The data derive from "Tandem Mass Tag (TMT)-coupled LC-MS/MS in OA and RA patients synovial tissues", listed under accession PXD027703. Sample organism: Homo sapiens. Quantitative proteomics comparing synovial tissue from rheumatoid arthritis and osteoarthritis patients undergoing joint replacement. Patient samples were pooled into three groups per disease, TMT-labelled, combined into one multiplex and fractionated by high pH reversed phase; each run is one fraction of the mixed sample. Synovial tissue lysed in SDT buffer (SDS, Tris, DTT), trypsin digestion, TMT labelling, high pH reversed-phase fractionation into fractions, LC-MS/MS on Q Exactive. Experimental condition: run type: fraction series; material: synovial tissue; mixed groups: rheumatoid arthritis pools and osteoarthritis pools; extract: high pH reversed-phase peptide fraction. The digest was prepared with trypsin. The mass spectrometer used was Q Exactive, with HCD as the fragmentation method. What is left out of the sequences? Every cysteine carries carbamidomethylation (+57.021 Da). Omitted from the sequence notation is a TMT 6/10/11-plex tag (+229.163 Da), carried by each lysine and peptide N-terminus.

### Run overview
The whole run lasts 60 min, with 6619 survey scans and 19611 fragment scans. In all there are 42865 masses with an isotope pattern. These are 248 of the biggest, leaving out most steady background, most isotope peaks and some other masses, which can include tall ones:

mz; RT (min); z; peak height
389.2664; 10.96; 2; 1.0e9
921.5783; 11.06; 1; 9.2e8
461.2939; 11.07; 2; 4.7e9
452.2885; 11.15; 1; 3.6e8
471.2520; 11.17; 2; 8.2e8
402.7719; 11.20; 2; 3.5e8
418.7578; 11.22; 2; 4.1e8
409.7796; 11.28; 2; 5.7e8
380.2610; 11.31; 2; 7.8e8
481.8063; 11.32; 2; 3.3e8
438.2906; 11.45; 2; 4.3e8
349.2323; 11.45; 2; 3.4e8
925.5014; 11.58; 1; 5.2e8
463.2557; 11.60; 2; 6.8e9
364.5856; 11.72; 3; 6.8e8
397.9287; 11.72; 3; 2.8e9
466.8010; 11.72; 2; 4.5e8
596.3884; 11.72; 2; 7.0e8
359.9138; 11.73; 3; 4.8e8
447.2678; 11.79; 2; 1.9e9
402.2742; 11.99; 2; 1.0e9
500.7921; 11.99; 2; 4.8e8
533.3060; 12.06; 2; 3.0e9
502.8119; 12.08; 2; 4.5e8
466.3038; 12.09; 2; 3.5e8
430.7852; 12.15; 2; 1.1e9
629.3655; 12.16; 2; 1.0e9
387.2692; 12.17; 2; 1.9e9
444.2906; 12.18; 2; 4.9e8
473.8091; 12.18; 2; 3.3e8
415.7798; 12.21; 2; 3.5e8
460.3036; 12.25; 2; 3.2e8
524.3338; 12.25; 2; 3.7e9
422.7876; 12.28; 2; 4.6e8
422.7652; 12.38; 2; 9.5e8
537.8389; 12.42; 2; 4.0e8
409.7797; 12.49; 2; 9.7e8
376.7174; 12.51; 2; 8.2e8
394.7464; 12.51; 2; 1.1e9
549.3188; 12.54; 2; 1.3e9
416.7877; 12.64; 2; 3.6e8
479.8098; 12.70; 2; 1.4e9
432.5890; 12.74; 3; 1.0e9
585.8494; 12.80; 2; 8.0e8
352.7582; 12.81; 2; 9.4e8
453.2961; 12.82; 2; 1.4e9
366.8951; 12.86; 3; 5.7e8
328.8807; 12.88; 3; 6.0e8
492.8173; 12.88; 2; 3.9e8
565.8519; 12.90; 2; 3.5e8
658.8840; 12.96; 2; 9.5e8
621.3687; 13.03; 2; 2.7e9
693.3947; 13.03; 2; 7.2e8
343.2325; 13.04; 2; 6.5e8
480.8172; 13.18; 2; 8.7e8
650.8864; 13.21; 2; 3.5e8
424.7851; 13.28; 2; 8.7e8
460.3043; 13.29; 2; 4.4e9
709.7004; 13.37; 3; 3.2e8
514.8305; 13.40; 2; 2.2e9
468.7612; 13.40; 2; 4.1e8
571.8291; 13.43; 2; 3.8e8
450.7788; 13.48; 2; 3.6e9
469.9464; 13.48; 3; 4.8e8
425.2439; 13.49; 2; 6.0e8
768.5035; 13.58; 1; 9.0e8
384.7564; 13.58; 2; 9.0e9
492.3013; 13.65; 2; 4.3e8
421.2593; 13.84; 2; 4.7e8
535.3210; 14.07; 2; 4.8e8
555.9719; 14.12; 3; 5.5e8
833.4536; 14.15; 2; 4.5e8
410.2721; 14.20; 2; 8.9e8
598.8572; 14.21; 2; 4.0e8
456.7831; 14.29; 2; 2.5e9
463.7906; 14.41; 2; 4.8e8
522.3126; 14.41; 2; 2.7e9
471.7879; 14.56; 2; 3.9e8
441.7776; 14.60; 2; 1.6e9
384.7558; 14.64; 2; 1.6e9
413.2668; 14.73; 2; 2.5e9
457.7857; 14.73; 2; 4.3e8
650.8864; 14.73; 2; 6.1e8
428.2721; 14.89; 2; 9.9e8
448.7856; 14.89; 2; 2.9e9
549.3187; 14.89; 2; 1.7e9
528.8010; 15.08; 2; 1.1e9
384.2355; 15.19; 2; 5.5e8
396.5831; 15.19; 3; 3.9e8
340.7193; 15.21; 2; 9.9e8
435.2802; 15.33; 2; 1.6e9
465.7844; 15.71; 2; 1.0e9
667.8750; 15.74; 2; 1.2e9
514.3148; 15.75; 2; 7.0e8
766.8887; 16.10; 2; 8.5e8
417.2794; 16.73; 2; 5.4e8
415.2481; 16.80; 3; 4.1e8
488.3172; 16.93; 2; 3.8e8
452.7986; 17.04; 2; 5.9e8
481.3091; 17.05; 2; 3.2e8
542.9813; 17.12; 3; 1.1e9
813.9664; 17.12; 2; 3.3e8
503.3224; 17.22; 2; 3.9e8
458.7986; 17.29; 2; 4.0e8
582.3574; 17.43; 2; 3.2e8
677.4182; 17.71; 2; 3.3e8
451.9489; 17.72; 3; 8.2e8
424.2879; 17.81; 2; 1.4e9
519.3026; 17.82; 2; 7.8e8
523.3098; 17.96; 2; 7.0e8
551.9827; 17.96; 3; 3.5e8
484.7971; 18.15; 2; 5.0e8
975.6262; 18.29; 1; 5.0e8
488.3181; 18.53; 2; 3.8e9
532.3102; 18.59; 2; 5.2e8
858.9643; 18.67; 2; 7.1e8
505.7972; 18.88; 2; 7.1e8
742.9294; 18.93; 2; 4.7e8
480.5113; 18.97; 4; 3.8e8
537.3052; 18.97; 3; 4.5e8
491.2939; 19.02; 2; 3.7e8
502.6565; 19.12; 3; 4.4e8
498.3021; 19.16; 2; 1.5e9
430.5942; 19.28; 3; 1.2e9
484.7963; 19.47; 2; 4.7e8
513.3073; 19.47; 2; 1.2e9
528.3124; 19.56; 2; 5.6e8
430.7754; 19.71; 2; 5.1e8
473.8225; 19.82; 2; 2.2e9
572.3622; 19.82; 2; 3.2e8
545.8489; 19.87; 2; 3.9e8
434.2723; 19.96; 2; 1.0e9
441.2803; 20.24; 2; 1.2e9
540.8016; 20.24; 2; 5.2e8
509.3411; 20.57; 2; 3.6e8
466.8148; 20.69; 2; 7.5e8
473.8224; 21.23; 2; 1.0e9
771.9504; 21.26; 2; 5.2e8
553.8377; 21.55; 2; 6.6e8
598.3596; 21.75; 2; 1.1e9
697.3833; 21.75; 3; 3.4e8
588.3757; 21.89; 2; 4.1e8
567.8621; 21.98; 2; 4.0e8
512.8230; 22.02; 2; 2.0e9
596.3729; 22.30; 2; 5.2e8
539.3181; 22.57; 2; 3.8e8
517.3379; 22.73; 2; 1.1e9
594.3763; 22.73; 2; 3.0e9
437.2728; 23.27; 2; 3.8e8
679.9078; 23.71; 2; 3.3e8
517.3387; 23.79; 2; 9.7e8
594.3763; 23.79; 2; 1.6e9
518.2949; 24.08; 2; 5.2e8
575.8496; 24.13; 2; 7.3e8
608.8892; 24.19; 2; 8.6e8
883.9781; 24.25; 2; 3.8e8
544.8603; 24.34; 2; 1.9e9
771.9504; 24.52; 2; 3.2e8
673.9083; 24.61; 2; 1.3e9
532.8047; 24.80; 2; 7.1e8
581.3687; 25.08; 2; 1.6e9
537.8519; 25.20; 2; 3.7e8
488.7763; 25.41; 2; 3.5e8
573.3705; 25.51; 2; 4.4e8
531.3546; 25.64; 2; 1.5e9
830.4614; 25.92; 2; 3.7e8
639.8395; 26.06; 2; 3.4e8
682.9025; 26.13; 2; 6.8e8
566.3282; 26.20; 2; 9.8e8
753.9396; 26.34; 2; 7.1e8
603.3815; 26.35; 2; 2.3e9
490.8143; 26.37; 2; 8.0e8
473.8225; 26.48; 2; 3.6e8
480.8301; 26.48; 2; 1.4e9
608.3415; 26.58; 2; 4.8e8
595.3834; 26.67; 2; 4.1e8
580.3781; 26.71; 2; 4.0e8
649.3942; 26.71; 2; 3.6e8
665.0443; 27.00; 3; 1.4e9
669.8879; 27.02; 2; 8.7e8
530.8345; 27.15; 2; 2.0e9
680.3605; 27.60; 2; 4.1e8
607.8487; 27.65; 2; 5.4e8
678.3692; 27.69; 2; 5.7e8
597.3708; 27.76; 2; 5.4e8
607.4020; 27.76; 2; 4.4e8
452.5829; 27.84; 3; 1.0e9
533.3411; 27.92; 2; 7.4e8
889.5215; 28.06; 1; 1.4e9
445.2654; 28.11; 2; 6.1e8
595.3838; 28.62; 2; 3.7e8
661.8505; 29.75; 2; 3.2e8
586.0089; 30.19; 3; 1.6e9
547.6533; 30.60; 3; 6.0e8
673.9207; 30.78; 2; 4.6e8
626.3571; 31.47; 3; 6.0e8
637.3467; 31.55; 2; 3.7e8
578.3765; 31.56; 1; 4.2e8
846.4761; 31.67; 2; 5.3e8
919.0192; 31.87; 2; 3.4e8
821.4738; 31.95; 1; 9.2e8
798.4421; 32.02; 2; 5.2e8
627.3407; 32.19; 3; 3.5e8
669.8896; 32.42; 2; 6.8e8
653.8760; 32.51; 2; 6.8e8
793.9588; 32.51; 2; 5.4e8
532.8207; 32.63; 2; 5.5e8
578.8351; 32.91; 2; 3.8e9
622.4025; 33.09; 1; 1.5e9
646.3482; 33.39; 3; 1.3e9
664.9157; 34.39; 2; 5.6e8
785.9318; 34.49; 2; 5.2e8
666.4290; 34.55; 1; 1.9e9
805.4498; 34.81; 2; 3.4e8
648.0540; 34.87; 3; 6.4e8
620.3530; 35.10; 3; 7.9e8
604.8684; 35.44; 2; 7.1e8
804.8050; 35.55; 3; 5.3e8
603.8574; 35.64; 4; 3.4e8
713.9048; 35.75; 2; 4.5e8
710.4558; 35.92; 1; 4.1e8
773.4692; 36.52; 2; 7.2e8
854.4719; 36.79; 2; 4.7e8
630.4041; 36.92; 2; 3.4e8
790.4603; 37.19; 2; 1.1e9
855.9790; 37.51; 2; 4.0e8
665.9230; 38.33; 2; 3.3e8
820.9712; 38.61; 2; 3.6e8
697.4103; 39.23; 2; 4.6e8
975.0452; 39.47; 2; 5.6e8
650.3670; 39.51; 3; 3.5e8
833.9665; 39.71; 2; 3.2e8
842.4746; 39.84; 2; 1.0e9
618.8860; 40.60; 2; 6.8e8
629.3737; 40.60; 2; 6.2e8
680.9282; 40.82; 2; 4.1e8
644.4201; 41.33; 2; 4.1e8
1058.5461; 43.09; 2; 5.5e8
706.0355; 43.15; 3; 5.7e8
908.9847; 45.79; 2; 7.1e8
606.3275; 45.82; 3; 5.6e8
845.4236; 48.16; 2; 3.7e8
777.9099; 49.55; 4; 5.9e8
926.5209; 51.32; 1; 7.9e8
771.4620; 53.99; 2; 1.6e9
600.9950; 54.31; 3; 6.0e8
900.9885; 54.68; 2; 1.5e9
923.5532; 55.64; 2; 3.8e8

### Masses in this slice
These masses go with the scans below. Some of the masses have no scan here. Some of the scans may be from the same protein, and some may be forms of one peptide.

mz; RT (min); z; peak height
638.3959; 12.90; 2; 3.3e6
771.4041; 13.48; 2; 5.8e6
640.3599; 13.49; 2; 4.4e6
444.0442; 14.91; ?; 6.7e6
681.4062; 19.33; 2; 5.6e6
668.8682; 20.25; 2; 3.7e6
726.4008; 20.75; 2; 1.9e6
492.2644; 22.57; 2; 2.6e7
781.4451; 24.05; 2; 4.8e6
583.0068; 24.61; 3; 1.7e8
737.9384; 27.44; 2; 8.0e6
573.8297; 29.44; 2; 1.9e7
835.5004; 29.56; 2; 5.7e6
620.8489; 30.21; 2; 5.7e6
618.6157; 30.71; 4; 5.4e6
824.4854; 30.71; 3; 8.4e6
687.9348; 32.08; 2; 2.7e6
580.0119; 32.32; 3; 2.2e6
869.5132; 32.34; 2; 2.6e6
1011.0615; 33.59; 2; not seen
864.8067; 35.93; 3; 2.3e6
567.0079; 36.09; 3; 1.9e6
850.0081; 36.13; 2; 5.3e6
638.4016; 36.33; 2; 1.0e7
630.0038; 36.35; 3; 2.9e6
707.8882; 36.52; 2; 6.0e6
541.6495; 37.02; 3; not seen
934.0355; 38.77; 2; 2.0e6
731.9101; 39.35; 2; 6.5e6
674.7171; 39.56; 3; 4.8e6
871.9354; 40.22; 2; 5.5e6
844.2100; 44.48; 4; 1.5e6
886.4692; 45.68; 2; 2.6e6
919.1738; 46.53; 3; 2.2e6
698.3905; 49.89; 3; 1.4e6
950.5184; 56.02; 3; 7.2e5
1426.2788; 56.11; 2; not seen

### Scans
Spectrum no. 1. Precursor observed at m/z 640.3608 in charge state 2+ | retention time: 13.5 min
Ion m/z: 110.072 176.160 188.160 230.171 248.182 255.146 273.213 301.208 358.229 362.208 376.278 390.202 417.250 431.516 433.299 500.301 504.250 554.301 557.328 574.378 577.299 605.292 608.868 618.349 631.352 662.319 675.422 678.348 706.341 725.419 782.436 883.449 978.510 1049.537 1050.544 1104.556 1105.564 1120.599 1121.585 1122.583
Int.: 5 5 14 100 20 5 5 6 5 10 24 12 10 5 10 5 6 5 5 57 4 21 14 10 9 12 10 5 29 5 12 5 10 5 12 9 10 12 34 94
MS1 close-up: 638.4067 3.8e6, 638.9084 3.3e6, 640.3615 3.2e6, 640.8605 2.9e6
Matched peaks: tag ion 230.171; a1 362.208; y1 376.278; b1 390.202; b2 504.250; y3 574.378; a3 577.299; b3 605.292; parent-H2O(2+) 631.352; y4 675.422; a4 678.348; b4 706.341
Sequence: CNTTPTK (confident, 99%)
Source protein: Titin (TTN, Q8WZ42)

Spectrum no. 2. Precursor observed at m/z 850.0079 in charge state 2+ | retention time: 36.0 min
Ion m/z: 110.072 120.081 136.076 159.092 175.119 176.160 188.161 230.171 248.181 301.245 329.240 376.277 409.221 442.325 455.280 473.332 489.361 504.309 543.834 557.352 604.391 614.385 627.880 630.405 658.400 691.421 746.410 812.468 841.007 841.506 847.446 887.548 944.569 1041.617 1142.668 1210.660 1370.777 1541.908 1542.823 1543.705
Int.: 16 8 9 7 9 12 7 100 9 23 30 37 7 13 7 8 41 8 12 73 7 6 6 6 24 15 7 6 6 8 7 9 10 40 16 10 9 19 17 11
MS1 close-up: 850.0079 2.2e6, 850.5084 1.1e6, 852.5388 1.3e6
Matched peaks: tag ion 230.171; a1 301.245; b1 329.240; y1 376.277; b2 442.325; y2 489.361; b3 557.352; y3 604.391; a4 630.405; b4 658.400; y4 691.421; b6 812.468; parent-H2O(2+) 841.007; parent-H2O(2+) isotope 841.506; y6 887.548; y7 944.569; y8 1041.617; y9 1142.668; b10 1210.660; y11 1370.777
Sequence: VLDTPGPVSDLK (confident, 99%)
Source protein: Titin (TTN, Q8WZ42)

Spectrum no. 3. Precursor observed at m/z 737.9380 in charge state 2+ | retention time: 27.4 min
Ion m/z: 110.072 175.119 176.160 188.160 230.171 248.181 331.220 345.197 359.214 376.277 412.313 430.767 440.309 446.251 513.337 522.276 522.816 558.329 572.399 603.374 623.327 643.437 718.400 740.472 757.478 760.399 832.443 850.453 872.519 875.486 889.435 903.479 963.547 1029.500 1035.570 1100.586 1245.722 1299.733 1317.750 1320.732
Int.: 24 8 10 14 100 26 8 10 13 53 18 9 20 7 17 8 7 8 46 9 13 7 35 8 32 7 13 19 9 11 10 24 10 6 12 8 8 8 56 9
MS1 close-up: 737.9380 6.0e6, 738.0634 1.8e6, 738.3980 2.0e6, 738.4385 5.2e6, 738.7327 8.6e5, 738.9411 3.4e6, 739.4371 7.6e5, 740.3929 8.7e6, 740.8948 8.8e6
Matched peaks: tag ion 230.171; y1 376.277; a2 412.313; b2 440.309; y3 572.399; b3 603.374; y4 643.437; b4 718.400; y6 757.478; b6 832.443; a7 875.486; b7 903.479; y8 1035.570
Sequence: PIYDGGAPVK (confident, 99%)
Source protein: Titin (TTN, Q8WZ42)

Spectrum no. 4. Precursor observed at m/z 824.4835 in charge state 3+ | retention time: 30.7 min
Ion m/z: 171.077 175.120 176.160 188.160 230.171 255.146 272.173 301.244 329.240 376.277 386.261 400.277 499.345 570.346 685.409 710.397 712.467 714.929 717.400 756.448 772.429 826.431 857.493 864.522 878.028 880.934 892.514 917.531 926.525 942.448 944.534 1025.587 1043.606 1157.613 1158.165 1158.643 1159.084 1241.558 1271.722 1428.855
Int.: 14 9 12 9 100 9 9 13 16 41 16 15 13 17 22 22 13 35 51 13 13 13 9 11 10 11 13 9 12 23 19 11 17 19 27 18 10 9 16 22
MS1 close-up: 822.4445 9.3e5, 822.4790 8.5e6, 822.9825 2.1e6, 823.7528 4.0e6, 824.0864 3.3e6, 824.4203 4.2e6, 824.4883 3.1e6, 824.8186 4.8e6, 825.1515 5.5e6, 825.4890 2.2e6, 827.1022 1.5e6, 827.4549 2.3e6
Matched peaks: tag ion 230.171; a1 301.244; b1 329.240; y1 376.277; b2 386.261; b3 499.345; b5 685.409; y9(2+) 714.929; y4 717.400; b6 756.448; b7 857.493; b14(2+) 878.028; b8-H2O 926.525; b8 944.534; b9-H2O 1025.587; b9 1043.606; y9 1428.855
Sequence: VGLGEATSVPGTVKPEDK (confident, 99%)
Source protein: Titin (TTN, Q8WZ42)

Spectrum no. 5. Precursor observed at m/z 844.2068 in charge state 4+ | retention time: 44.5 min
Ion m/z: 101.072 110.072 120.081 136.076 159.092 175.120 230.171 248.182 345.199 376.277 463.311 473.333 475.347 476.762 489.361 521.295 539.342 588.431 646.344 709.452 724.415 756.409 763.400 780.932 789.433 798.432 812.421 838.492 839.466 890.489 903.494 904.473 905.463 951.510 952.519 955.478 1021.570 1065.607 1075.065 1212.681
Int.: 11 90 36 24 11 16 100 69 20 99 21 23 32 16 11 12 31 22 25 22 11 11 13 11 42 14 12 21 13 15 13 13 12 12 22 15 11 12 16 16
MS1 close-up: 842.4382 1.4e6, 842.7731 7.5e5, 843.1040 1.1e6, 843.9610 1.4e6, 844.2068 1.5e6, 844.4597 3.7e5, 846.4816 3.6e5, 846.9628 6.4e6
Matched peaks: immonium F 120.081; tag ion 230.171; b1 345.199; y1 376.277; y2 475.347; y3 588.431; b4 646.344; b11-H2O(2+) 789.433; b11(2+) 798.432; b13(2+) 903.494; b7 955.478; b16(2+) 1075.065
Sequence: DPFGPPDAPDKPIVEDVTSNSM[Oxidation]LVK picked at isotope +2 (possible, 50%) / DPFGPPDAPDKPIVEDVTSN[Deamidated]SM[Oxidation]LVK picked at isotope +1 (possible, 40%)
The 1 Da shift has two readings: isotope or deamidation.
Source protein: Titin (TTN, Q8WZ42)

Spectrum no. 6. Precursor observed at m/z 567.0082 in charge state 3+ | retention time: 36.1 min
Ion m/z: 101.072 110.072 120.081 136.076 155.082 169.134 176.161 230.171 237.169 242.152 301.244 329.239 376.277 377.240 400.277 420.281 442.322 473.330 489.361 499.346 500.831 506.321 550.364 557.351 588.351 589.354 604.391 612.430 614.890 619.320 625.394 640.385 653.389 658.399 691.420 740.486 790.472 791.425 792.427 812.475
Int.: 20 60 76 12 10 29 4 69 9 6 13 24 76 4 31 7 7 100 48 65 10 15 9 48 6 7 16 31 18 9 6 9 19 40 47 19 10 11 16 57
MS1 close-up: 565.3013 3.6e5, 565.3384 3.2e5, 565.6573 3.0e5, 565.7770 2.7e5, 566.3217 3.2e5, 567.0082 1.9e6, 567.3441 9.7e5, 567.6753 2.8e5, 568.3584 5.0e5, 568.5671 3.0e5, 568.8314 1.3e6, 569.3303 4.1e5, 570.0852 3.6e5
Same neutral mass as scan 2, at another charge and at about the same time. Recurring here: that scan's b2, b3, b4, b6, y1, y2, y3 and y4.
Matched peaks: tag ion 230.171; a1 301.244; b1 329.239; y1 376.277; b2 442.322; y2 489.361; b3 557.351; y3 604.391; b4-H2O 640.385; b4 658.399; y4 691.420; b6 812.475
Sequence: VLDTPGPVSDLK (confident, 99%)
Source protein: Titin (TTN, Q8WZ42)

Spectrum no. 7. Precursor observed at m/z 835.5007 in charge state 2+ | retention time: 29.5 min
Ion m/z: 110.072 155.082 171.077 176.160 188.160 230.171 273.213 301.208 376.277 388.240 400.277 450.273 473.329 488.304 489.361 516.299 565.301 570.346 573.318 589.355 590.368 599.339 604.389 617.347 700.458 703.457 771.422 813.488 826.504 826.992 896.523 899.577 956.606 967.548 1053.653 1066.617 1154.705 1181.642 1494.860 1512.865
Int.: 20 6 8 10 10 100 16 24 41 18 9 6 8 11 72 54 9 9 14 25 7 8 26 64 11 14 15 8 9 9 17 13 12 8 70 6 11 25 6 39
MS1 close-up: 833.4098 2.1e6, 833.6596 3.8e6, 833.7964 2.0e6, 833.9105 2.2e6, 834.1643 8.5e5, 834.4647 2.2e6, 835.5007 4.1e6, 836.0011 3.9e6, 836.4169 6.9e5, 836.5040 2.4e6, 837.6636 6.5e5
Matched peaks: PG internal 155.082; tag ion 230.171; a1 273.213; b1 301.208; y1 376.277; b2 388.240; PGPVV internal 450.273; a3 488.304; y2 489.361; b3 516.299; PGPVVD internal 565.301; a4 589.355; b4-H2O 599.339; y3 604.389; b4 617.347; y4 703.457; b6 771.422; parent-NH3(2+) 826.992; y6 899.577; y7 956.606; b8 967.548; y8 1053.653; b9 1066.617; y9 1154.705; b10 1181.642
Sequence: ASQTPGPVVDLK (confident, 99%)
Source protein: Titin (TTN, Q8WZ42)

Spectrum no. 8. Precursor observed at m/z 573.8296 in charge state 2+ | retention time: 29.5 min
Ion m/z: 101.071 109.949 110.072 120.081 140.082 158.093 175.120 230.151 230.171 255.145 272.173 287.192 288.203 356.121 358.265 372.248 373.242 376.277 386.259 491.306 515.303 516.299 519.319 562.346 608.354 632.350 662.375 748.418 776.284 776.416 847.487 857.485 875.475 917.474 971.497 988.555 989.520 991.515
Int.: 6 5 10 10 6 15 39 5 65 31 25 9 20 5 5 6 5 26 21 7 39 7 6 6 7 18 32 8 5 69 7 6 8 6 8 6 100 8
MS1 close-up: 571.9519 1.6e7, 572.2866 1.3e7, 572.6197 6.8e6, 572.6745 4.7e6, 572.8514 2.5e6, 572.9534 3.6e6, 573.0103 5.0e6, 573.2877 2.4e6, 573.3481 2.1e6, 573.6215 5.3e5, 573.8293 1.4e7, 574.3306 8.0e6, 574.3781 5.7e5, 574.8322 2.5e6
Matched peaks: immonium F 120.081; y1-NH3 158.093; y1 175.120; tag ion 230.171; y2-NH3 255.145; y2 272.173; b1 287.192; a2 358.265; b2 386.259; b3 515.303; y5 632.350; b4 662.375; a5 748.418; b5 776.416; a6 847.487; b6-H2O 857.485; b6 875.475
Sequence: GVEFNVPR (confident, 99%)
Source protein: Titin (TTN, Q8WZ42)

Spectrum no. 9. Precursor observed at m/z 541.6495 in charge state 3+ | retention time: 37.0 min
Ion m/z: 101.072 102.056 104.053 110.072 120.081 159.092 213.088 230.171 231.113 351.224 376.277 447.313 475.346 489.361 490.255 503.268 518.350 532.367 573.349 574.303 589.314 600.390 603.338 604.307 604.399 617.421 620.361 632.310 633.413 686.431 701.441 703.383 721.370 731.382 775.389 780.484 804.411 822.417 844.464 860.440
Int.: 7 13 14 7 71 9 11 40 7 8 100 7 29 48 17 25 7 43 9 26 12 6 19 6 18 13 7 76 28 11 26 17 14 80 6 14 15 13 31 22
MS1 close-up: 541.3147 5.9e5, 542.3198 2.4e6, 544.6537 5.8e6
Matched peaks: immonium E 102.056; immonium F 120.081; tag ion 230.171; y4(2+) 351.224; y1 376.277; y2 489.361; b3 574.303; y4 701.441; b4 721.370; b5-H2O 804.411; b5 822.417
Sequence: NTEFTVPDLK picked at isotope +1 (confident, 99%)
Source protein: Titin (TTN, Q8WZ42)

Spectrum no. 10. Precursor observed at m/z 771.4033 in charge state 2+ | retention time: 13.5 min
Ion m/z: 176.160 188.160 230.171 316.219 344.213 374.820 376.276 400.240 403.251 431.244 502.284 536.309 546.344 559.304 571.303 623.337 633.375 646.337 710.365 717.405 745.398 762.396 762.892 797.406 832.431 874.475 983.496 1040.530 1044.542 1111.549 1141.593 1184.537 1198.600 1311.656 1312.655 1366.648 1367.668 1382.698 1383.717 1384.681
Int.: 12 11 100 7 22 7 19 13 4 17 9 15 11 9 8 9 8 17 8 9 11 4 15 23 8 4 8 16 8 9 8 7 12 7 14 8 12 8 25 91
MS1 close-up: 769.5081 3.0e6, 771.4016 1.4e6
Matched peaks: tag ion 230.171; a1 316.219; b1 344.213; y1 376.276; a2 403.251; b2 431.244; b3 502.284; y2 536.309; b4 559.304; y3 623.337; b5 646.337; y4 710.365; a6 717.405; b6 745.398; parent-H2O(2+) 762.396; parent-NH3(2+) 762.892; y5 797.406; b7 832.431; y7 983.496; y8 1040.530; y9 1111.549; y10 1198.600
Sequence: NSAGSVSSSCK (confident, 99%)
Source protein: Titin (TTN, Q8WZ42)

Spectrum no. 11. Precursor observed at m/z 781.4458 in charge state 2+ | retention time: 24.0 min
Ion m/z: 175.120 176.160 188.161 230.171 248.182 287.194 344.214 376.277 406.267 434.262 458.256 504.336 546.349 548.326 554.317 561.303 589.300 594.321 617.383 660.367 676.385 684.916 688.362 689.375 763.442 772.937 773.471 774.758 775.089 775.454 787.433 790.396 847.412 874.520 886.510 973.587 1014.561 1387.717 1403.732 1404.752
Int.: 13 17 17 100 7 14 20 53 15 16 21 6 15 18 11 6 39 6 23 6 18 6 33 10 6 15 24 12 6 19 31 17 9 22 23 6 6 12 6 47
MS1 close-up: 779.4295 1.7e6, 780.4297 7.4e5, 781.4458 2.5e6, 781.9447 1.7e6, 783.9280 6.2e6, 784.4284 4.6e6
Matched peaks: tag ion 230.171; b1 344.214; y1 376.277; b2 458.256; y3 548.326; a3 561.303; b3 589.300; a4 660.367; y4 676.385; b4 688.362; parent-NH3(2+) 772.937; y5 775.454; b5 787.433; y6 874.520; b6 886.510; y7 973.587; b7 1014.561
Sequence: NNMVVVQGDK (confident, 99%)
Source protein: Titin (TTN, Q8WZ42)

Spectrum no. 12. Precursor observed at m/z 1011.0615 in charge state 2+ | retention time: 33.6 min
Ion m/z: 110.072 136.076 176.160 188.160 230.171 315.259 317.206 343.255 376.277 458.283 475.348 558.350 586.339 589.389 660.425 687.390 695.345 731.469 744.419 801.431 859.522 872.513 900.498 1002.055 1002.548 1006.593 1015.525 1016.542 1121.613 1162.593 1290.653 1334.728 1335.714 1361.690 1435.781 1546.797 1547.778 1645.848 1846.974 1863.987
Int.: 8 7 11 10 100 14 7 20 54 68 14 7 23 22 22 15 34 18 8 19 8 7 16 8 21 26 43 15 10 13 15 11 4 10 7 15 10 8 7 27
Matched peaks: tag ion 230.171; a1 315.259; b1 343.255; y1 376.277; b2 458.283; y2 475.348; a3 558.350; b3 586.339; y3 589.389; y4 660.425; b4 687.390; y5 731.469; b5 744.419; b6 801.431; y6 859.522; a7 872.513; b7 900.498; parent-H2O(2+) 1002.055; parent-NH3(2+) 1002.548; y7 1006.593; b8 1015.525; y8 1121.613; b9 1162.593; b10 1290.653; y11 1334.728; b11 1361.690; y12 1435.781; b13 1546.797; b14 1645.848
Sequence: LDQTGGVDFQAANVK (confident, 99%)
Source protein: Titin (TTN, Q8WZ42)

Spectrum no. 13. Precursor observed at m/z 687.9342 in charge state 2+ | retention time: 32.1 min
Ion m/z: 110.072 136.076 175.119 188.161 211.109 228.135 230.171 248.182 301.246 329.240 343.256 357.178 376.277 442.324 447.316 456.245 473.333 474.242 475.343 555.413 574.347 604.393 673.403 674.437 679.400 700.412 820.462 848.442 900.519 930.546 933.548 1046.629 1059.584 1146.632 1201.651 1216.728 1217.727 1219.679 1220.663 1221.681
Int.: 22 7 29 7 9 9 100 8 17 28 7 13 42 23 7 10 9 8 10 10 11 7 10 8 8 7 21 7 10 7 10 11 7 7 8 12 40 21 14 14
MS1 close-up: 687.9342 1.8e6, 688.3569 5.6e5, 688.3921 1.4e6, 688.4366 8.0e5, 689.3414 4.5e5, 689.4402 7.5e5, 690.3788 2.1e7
Matched peaks: tag ion 230.171; a1 301.246; b1 329.240; y1 376.277; b2 442.324; y2 475.343; b3 555.413; y3 604.393; y5 820.462; b6 900.519; y6 933.548; y7 1046.629
Sequence: VLISEEVK (confident, 99%)
Source protein: Titin (TTN, Q8WZ42)

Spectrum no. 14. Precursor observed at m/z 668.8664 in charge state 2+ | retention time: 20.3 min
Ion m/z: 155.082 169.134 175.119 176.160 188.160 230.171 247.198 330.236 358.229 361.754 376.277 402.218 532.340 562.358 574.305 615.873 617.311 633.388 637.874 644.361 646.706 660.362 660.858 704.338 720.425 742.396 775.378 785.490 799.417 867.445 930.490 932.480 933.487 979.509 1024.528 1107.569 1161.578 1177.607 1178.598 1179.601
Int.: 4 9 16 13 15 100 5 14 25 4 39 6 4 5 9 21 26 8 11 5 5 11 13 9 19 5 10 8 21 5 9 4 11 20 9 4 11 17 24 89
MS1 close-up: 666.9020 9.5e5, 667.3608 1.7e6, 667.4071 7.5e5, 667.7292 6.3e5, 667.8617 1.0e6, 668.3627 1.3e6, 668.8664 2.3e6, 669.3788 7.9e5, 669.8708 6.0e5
Matched peaks: tag ion 230.171; a1 330.236; b1 358.229; y1 376.277; y2 562.358; b4 617.311; y3 633.388; parent-NH3(2+) 660.362; parent-NH3(2+) isotope 660.858; b5 704.338; y4 720.425; b6 775.378; y7 979.509
Sequence: QSGDSAWK (confident, 99%)
Source protein: Titin (TTN, Q8WZ42)

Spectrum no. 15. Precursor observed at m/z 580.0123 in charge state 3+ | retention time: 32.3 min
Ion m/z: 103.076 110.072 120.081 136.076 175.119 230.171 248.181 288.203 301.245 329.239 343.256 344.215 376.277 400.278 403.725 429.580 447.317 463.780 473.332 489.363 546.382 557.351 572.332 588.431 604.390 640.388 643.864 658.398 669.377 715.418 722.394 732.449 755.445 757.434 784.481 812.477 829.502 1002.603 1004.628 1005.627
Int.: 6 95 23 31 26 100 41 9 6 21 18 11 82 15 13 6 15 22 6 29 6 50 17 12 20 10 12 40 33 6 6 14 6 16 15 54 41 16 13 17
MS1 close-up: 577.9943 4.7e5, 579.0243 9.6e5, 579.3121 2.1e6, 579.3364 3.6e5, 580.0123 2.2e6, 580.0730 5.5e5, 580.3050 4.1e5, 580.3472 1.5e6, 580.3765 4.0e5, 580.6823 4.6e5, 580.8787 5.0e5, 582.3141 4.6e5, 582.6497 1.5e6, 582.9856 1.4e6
Matched peaks: tag ion 230.171; a1 301.245; b1 329.239; y1 376.277; y6(2+) 463.780; y2 489.363; b3 557.351; y3 604.390; b4-H2O 640.388; b4 658.398; y4-NH3 715.418; y4 732.449; b5 755.445; a6 784.481; b6 812.477; y5 829.502
Sequence: VLDTPGPPQDLK (confident, 99%)
Source protein: Titin (TTN, Q8WZ42)

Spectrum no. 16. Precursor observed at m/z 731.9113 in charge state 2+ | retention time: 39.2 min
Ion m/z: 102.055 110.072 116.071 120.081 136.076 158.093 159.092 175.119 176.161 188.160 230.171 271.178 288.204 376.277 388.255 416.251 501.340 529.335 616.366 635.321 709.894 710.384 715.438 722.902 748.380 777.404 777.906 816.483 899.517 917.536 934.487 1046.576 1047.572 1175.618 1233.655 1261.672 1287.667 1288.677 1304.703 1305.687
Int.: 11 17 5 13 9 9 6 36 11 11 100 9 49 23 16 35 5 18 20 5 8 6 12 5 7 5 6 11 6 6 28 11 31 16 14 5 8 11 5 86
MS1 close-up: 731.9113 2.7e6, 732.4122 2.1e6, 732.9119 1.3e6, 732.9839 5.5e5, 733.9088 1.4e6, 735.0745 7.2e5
Matched peaks: immonium E 102.055; y1-NH3 158.093; immonium W 159.092; y1 175.119; tag ion 230.171; y2-NH3 271.178; y2 288.204; a1 388.255; b1 416.251; a2 501.340; b2 529.335; b3 616.366; b4 715.438; parent-H2O(2+) 722.902; y6 748.380; b5 816.483; b6-H2O 899.517; b6 917.536; y8 934.487; b7 1046.576; y9 1047.572; b8 1175.618
Sequence: WISVTTEEIR (confident, 99%)
Source protein: Titin (TTN, Q8WZ42)

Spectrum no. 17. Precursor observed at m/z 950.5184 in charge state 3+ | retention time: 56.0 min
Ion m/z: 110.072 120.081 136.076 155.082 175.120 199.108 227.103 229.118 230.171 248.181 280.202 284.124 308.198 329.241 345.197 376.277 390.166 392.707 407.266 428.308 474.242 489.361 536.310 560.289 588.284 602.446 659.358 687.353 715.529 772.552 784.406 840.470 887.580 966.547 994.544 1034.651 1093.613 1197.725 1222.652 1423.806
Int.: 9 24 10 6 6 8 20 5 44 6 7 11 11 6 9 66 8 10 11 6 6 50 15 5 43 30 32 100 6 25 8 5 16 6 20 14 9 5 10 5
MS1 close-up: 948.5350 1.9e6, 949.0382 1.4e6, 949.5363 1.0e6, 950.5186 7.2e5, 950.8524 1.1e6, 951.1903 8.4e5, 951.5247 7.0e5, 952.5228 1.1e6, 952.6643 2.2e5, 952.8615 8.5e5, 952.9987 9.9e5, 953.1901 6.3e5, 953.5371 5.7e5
Matched peaks: immonium F 120.081; immonium Y 136.076; GP internal 155.082; PE-CO internal 199.108; PE internal 227.103; VE internal 229.118; tag ion 230.171; GPE internal 284.124; PPI internal 308.198; b1 345.197; y1 376.277; PEY internal 390.166; VPPI internal 407.266; b2 474.242; y2 489.361; PPIVE internal 536.310; a3 560.289; b3 588.284; y3 602.446; a4 659.358; b4 687.353; y4 715.529; y5 772.552; b5 784.406; y6 887.580; a7 966.547; b7 994.544; y7 1034.651; b8 1093.613; b9 1222.652; y10 1423.806
Sequence: DENVPPIVEFGPEYFDGLIIK (confident, 99%)
Source protein: Titin (TTN, Q8WZ42)

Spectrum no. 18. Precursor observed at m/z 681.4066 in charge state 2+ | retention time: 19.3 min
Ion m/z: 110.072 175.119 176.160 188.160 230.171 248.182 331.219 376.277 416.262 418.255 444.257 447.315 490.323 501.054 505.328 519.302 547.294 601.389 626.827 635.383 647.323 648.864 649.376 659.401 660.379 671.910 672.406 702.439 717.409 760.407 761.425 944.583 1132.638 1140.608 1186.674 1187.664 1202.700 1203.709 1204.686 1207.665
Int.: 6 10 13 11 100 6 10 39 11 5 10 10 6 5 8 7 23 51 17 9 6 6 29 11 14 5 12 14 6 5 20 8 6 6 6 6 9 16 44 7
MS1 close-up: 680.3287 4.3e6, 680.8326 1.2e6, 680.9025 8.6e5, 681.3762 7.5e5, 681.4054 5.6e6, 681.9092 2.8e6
Matched peaks: tag ion 230.171; b1 331.219; y1 376.277; b2 418.255; a3 519.302; b3 547.294; y3 601.389; b4 660.379; parent-H2O(2+) 672.406; y4 702.439; b5 761.425
Sequence: TSEITPQK (confident, 99%)
Source protein: Titin (TTN, Q8WZ42)

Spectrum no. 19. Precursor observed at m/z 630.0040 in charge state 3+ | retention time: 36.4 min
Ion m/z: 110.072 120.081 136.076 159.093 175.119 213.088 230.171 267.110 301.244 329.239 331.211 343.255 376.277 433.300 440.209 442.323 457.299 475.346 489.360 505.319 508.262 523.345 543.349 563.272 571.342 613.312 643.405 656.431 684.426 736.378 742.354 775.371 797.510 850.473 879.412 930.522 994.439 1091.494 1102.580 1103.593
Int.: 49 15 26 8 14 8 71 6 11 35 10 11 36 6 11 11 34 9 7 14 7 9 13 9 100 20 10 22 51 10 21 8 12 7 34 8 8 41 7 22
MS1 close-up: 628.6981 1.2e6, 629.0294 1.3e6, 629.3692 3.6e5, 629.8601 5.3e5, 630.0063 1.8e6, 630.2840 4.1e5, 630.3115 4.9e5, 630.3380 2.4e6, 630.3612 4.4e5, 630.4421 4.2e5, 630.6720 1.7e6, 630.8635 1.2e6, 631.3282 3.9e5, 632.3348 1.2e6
Matched peaks: immonium H 110.072; immonium F 120.081; immonium Y 136.076; y1 175.119; PD internal 213.088; tag ion 230.171; HE internal 267.110; a1 301.244; b1 329.239; y6(2+) 440.209; b2 457.299; a3 543.349; b3 571.342; y4 613.312; a4 656.431; b4 684.426; y5 742.354; b5 797.510; y6 879.412; y7 994.439; y8 1091.494
Sequence: VQNLLPDHEYQFR (confident, 99%)
Source protein: Titin (TTN, Q8WZ42)

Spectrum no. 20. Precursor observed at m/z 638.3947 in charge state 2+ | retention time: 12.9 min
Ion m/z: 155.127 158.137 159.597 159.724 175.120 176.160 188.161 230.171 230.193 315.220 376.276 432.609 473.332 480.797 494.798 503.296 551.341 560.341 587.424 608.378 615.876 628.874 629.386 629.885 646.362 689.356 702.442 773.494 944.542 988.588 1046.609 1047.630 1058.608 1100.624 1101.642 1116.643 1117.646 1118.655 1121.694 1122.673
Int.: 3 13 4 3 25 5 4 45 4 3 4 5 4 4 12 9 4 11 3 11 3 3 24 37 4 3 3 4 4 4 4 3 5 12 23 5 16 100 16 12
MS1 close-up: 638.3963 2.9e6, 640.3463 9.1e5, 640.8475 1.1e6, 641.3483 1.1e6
Matched peaks: none made
Sequence: no confident match

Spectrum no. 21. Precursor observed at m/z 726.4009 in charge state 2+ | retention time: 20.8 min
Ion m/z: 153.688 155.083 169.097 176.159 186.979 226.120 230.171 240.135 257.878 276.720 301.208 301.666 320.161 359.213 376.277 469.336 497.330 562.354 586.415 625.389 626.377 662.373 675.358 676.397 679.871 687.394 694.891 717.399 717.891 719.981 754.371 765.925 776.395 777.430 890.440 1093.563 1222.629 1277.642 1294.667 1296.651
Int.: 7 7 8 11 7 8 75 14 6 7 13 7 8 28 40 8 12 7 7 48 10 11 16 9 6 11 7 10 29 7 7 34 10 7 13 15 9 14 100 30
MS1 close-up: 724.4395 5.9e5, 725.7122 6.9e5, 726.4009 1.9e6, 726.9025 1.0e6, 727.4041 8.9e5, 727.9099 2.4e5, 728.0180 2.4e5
Matched peaks: tag ion 230.171; b1 359.213; y1 376.277; y2 562.354; b4 675.358; y3 676.397; parent-H2O(2+) 717.399; parent-NH3(2+) 717.891; b5 776.395; y4 777.430; b6 890.440; y7 1093.563
Sequence: ETSQTNWK (confident, 99%)
Source protein: Titin (TTN, Q8WZ42)

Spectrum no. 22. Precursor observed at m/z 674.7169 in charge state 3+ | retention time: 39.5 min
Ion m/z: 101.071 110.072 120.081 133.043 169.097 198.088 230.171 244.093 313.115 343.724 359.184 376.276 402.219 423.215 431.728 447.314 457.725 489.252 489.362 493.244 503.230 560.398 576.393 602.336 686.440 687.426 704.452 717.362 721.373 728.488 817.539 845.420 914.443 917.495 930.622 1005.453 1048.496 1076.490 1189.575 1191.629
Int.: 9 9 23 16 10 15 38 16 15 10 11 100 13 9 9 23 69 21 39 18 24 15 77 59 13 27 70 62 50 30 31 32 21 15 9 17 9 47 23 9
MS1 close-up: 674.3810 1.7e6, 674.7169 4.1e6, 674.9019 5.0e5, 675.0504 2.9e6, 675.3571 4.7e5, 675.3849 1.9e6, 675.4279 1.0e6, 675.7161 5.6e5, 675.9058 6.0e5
Matched peaks: immonium F 120.081; tag ion 230.171; y1 376.276; y2 447.314; y3 560.398; b5 721.373; y5 728.488; b7 917.495
Sequence: YGVGDPVFTEPAIAK (probable, 90%)
Source protein: Titin (TTN, Q8WZ42)

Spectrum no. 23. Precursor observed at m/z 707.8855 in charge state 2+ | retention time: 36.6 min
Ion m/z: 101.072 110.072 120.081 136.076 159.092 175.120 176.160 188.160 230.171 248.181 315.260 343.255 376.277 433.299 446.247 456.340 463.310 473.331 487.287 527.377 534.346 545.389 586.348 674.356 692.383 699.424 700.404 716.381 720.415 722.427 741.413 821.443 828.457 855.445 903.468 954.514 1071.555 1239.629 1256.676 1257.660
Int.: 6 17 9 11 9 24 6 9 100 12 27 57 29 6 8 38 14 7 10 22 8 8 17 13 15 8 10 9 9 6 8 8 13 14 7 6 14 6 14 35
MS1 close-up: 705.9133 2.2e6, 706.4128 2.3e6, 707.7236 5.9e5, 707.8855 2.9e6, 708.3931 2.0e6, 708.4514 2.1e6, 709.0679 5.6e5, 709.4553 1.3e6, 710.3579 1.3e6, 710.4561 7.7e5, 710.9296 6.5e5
Matched peaks: immonium F 120.081; tag ion 230.171; y1 376.277; b2 446.247; y2 463.310; b4 674.356; y4 741.413
Sequence: SELDFMSK (probable, 90%)
Source protein: Titin (TTN, Q8WZ42)

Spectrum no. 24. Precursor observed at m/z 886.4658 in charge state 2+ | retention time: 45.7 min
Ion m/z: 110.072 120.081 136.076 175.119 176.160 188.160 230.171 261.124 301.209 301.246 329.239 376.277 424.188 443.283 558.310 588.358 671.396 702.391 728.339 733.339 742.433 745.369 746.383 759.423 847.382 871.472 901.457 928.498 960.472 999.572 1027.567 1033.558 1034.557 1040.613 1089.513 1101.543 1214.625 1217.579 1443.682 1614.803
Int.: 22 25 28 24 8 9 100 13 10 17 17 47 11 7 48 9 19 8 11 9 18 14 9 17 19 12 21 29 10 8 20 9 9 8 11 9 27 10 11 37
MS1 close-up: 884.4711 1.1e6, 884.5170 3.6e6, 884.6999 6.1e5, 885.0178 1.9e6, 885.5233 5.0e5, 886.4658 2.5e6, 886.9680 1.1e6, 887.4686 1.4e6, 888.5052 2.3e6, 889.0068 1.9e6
Matched peaks: immonium F 120.081; immonium Y 136.076; y1 175.119; tag ion 230.171; PY internal 261.124; a1 301.246; b1 329.239; PYY internal 424.188; b2 443.283; b3 558.310; b4 671.396; y5-NH3 728.339; b5 742.433; y5 745.369; b6 871.472; y7 901.457; b7 928.498; a8 999.572; b8 1027.567; y9 1101.543; y10 1214.625
Sequence: VNDLAEGVPYYFR (confident, 99%)
Source protein: Titin (TTN, Q8WZ42)

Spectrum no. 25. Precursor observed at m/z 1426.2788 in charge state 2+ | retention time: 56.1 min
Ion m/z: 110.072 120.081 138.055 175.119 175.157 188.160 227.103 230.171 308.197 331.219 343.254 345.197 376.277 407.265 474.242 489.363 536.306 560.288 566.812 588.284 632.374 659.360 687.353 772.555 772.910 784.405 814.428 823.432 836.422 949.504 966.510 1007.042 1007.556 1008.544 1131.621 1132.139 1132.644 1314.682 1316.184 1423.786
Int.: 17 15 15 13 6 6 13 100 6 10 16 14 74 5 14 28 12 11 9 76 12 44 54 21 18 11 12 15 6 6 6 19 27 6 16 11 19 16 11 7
Matched peaks: immonium F 120.081; PE internal 227.103; tag ion 230.171; PPI internal 308.197; b1 345.197; y1 376.277; VPPI internal 407.265; b2 474.242; y2 489.363; PPIVE internal 536.306; a3 560.288; b3 588.284; a4 659.360; b4 687.353; y5 772.555; b5 784.405
Sequence: DENVPPIVEFGPEYFDGLIIK picked at isotope +2 (probable, 90%)
Source protein: Titin (TTN, Q8WZ42)

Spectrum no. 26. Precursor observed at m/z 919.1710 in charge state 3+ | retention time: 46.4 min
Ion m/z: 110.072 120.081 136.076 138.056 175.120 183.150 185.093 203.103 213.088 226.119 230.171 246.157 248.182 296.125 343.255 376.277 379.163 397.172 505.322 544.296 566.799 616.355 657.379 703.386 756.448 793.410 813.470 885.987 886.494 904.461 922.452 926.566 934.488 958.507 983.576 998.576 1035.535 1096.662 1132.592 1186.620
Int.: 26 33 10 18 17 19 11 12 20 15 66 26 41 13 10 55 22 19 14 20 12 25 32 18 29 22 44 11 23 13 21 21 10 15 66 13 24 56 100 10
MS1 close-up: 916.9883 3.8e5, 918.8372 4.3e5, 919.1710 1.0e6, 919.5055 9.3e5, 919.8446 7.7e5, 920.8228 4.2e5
Matched peaks: PD-CO internal 185.093; TT internal 203.103; PD internal 213.088; tag ion 230.171; y1 376.277; y2 505.322; b3 544.296; y7(2+) 566.799; y3-NH3 616.355; b4 657.379; b5 756.448; y4 793.410; b6 813.470; y5 922.452; b8 983.576; y6 1035.535; b9 1096.662; y7 1132.592
Sequence: AENIVGLGLPDTTIPIECQEK (confident, 99%)
Source protein: Titin (TTN, Q8WZ42)

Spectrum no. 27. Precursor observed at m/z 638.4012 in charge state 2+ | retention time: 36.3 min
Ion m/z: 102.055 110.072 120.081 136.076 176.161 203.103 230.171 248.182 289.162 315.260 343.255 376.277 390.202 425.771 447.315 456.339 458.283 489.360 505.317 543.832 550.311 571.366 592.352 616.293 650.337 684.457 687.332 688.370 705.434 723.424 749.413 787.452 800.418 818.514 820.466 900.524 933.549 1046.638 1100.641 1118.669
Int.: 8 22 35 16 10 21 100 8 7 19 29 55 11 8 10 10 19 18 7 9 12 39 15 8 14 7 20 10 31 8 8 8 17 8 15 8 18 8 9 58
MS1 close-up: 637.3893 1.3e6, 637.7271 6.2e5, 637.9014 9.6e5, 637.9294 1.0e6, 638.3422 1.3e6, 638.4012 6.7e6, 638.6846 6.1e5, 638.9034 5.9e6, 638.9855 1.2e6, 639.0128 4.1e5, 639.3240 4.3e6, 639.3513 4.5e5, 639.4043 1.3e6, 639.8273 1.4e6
Matched peaks: immonium E 102.055; tag ion 230.171; a1 315.260; b1 343.255; y1 376.277; b2 456.339; y2 505.317; b3 571.366; y3 592.352; b4 684.457; y4 705.434; y5 820.466; b6 900.524; y6 933.549
Sequence: LIDLSEK (likely, 65%) / LIDISEK (unlikely, 30%)
The I/L forms fit the peaks equally well.
Source protein: Titin (TTN, Q8WZ42) (or a close relative)

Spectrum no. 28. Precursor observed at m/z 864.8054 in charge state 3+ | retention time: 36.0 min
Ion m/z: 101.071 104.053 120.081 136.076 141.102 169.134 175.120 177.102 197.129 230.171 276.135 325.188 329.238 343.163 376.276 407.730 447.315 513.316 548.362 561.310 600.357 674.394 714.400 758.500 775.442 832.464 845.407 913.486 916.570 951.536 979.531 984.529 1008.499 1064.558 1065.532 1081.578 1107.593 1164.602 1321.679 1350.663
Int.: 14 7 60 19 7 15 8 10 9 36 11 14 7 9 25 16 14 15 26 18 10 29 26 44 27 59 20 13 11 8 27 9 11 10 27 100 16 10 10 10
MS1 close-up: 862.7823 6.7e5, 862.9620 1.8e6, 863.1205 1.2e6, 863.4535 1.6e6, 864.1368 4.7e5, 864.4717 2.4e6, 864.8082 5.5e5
Matched peaks: immonium Q 101.071; immonium M 104.053; immonium Y 136.076; tag ion 230.171; PVQ internal 325.188; b1 329.238; GVGE internal 343.163; y1 376.276; y2 447.315; y3 548.362; b4 600.357; b5 714.400; y5 758.500; y7 916.570; b7 1008.499; b8 1065.532; b9 1164.602; b11 1350.663
Sequence: VAAENMYGVGEPVQASPITAK picked at isotope +2 (probable, 95%)
Source protein: Titin (TTN, Q8WZ42)

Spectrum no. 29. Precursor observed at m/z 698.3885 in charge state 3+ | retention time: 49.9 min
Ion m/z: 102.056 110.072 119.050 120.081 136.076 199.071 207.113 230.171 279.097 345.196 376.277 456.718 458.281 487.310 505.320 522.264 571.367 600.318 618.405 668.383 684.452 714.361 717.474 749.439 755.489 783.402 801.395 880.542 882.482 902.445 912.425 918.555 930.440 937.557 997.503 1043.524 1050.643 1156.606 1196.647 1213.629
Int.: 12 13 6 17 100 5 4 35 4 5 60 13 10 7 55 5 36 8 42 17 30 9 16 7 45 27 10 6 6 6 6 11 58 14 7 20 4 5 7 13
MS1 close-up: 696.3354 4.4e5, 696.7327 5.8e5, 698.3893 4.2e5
Matched peaks: immonium E 102.056; immonium Y 136.076; tag ion 230.171; y1 376.277; y2-H2O 487.310; y2 505.320; b4 600.318; y3 618.405; b6 714.361; y4 717.474; b7 801.395; y5 880.542; a8 902.445; b8-H2O 912.425; b8 930.440; y6 937.557; b9 1043.524; y7 1050.643; b10 1156.606; b11 1213.629
Sequence: PASDGGSEILGYVLEK (confident, 99%)
Source protein: Titin (TTN, Q8WZ42)

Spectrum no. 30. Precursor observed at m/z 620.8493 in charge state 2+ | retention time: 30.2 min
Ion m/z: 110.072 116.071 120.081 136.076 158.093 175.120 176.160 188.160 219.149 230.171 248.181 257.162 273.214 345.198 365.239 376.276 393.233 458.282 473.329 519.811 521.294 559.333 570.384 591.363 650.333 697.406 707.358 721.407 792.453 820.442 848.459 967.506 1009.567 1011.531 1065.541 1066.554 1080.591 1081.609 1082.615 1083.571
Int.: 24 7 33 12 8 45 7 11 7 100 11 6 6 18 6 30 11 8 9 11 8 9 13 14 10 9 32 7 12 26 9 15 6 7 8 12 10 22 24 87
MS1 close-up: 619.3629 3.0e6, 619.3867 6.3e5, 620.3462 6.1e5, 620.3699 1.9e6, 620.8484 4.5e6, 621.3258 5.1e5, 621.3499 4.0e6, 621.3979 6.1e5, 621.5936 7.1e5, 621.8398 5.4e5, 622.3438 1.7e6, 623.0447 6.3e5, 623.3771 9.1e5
Matched peaks: immonium F 120.081; immonium Y 136.076; y1-NH3 158.093; y1 175.120; tag ion 230.171; y2-NH3 257.162; a1 365.239; b1 393.233; b2 521.294; y5 591.363; b3 650.333; b4 707.358; b5 820.442; y7 848.459; b6 967.506
Sequence: YQEGIFVR (confident, 99%)
Source protein: Titin (TTN, Q8WZ42)

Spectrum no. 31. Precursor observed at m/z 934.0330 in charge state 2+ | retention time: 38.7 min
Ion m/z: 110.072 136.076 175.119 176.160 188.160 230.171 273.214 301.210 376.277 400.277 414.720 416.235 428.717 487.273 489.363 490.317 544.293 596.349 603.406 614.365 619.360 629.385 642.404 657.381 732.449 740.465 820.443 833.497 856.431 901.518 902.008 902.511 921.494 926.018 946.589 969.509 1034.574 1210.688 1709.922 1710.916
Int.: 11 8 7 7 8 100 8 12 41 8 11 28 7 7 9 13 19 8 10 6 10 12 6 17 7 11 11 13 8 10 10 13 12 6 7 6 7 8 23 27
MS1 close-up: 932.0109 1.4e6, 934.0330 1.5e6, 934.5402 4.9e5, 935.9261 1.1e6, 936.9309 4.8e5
Matched peaks: immonium Y 136.076; tag ion 230.171; a1 273.214; b1 301.210; y1 376.277; b2 416.235; b3 487.273; y2 490.317; b4 544.293; y3 619.360; a5 629.385; b5 657.381; y4 732.449; b6 820.443; y5 833.497; b7 921.494; y6 946.589; b8 1034.574; y8 1210.688
Sequence: ADAGIYTITLENK (confident, 99%)
Source protein: Titin (TTN, Q8WZ42)

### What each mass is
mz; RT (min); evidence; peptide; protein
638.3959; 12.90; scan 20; unknown; -
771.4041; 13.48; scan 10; NSAGSVSSSCK; TTN
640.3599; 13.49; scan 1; CNTTPTK; TTN
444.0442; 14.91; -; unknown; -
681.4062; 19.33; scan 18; TSEITPQK; TTN
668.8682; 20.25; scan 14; QSGDSAWK; TTN
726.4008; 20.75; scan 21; ETSQTNWK; TTN
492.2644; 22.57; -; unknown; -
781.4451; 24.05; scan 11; NNMVVVQGDK; TTN
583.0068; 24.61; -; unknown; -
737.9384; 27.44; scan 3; PIYDGGAPVK; TTN
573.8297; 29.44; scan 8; GVEFNVPR; TTN
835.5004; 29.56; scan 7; ASQTPGPVVDLK; TTN
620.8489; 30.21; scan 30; YQEGIFVR; TTN
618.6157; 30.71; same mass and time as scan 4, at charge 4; VGLGEATSVPGTVKPEDK; TTN
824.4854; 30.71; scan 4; VGLGEATSVPGTVKPEDK; TTN
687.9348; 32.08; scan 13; VLISEEVK; TTN
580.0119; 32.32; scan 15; VLDTPGPPQDLK; TTN
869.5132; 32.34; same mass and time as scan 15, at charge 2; VLDTPGPPQDLK; TTN
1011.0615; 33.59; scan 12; LDQTGGVDFQAANVK; TTN
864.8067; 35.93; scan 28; VAAENMYGVGEPVQASPITAK picked at isotope +2; TTN
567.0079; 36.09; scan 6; VLDTPGPVSDLK; TTN
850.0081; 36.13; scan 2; VLDTPGPVSDLK; TTN
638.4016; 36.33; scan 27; LIDLSEK (I or L uncertain); TTN (or a close relative)
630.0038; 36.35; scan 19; VQNLLPDHEYQFR; TTN
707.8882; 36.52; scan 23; SELDFMSK; TTN
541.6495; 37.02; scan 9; NTEFTVPDLK picked at isotope +1; TTN
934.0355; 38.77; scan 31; ADAGIYTITLENK; TTN
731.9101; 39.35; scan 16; WISVTTEEIR; TTN
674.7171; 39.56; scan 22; YGVGDPVFTEPAIAK; TTN
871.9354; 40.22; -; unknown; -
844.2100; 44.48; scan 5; DPFGPPDAPDKPIVEDVTSNSM[Oxidation]LVK picked at isotope +2 (uncertain); TTN
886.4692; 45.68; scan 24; VNDLAEGVPYYFR; TTN
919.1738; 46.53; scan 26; AENIVGLGLPDTTIPIECQEK; TTN
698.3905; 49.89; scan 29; PASDGGSEILGYVLEK; TTN
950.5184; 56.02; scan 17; DENVPPIVEFGPEYFDGLIIK; TTN
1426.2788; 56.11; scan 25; DENVPPIVEFGPEYFDGLIIK picked at isotope +2; TTN

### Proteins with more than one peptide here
- Scans 1, 2, 3, 4, 5, 6, 7, 8, 9, 10, 11, 12, 13, 14, 15, 16, 17, 18, 19, 21, 22, 23, 24, 25, 26, 27, 28, 29, 30 and 31: 28 peptides of Titin (TTN, Q8WZ42). These scans cover residues 13097-13111, 13874-13883, 14784-14804, 15379-15391, 15825-15849, 16587-16594, 18411-18431, 19384-19396, 19622-19633, 20395-20409, 20807-20818, 22875-22886, 23687-23702, 24928-24945, 25953-25962, 28353-28359, 28625-28632, 28878-28898, 29436-29448, 30326-30335, 31009-31015, 31069-31076, 31398-31405, 31798-31807, 33147-33154, 33855-33865, 33884-33891 and 33929-33936 of its 34350 residues. 1 of the peptides could also come from a close relative.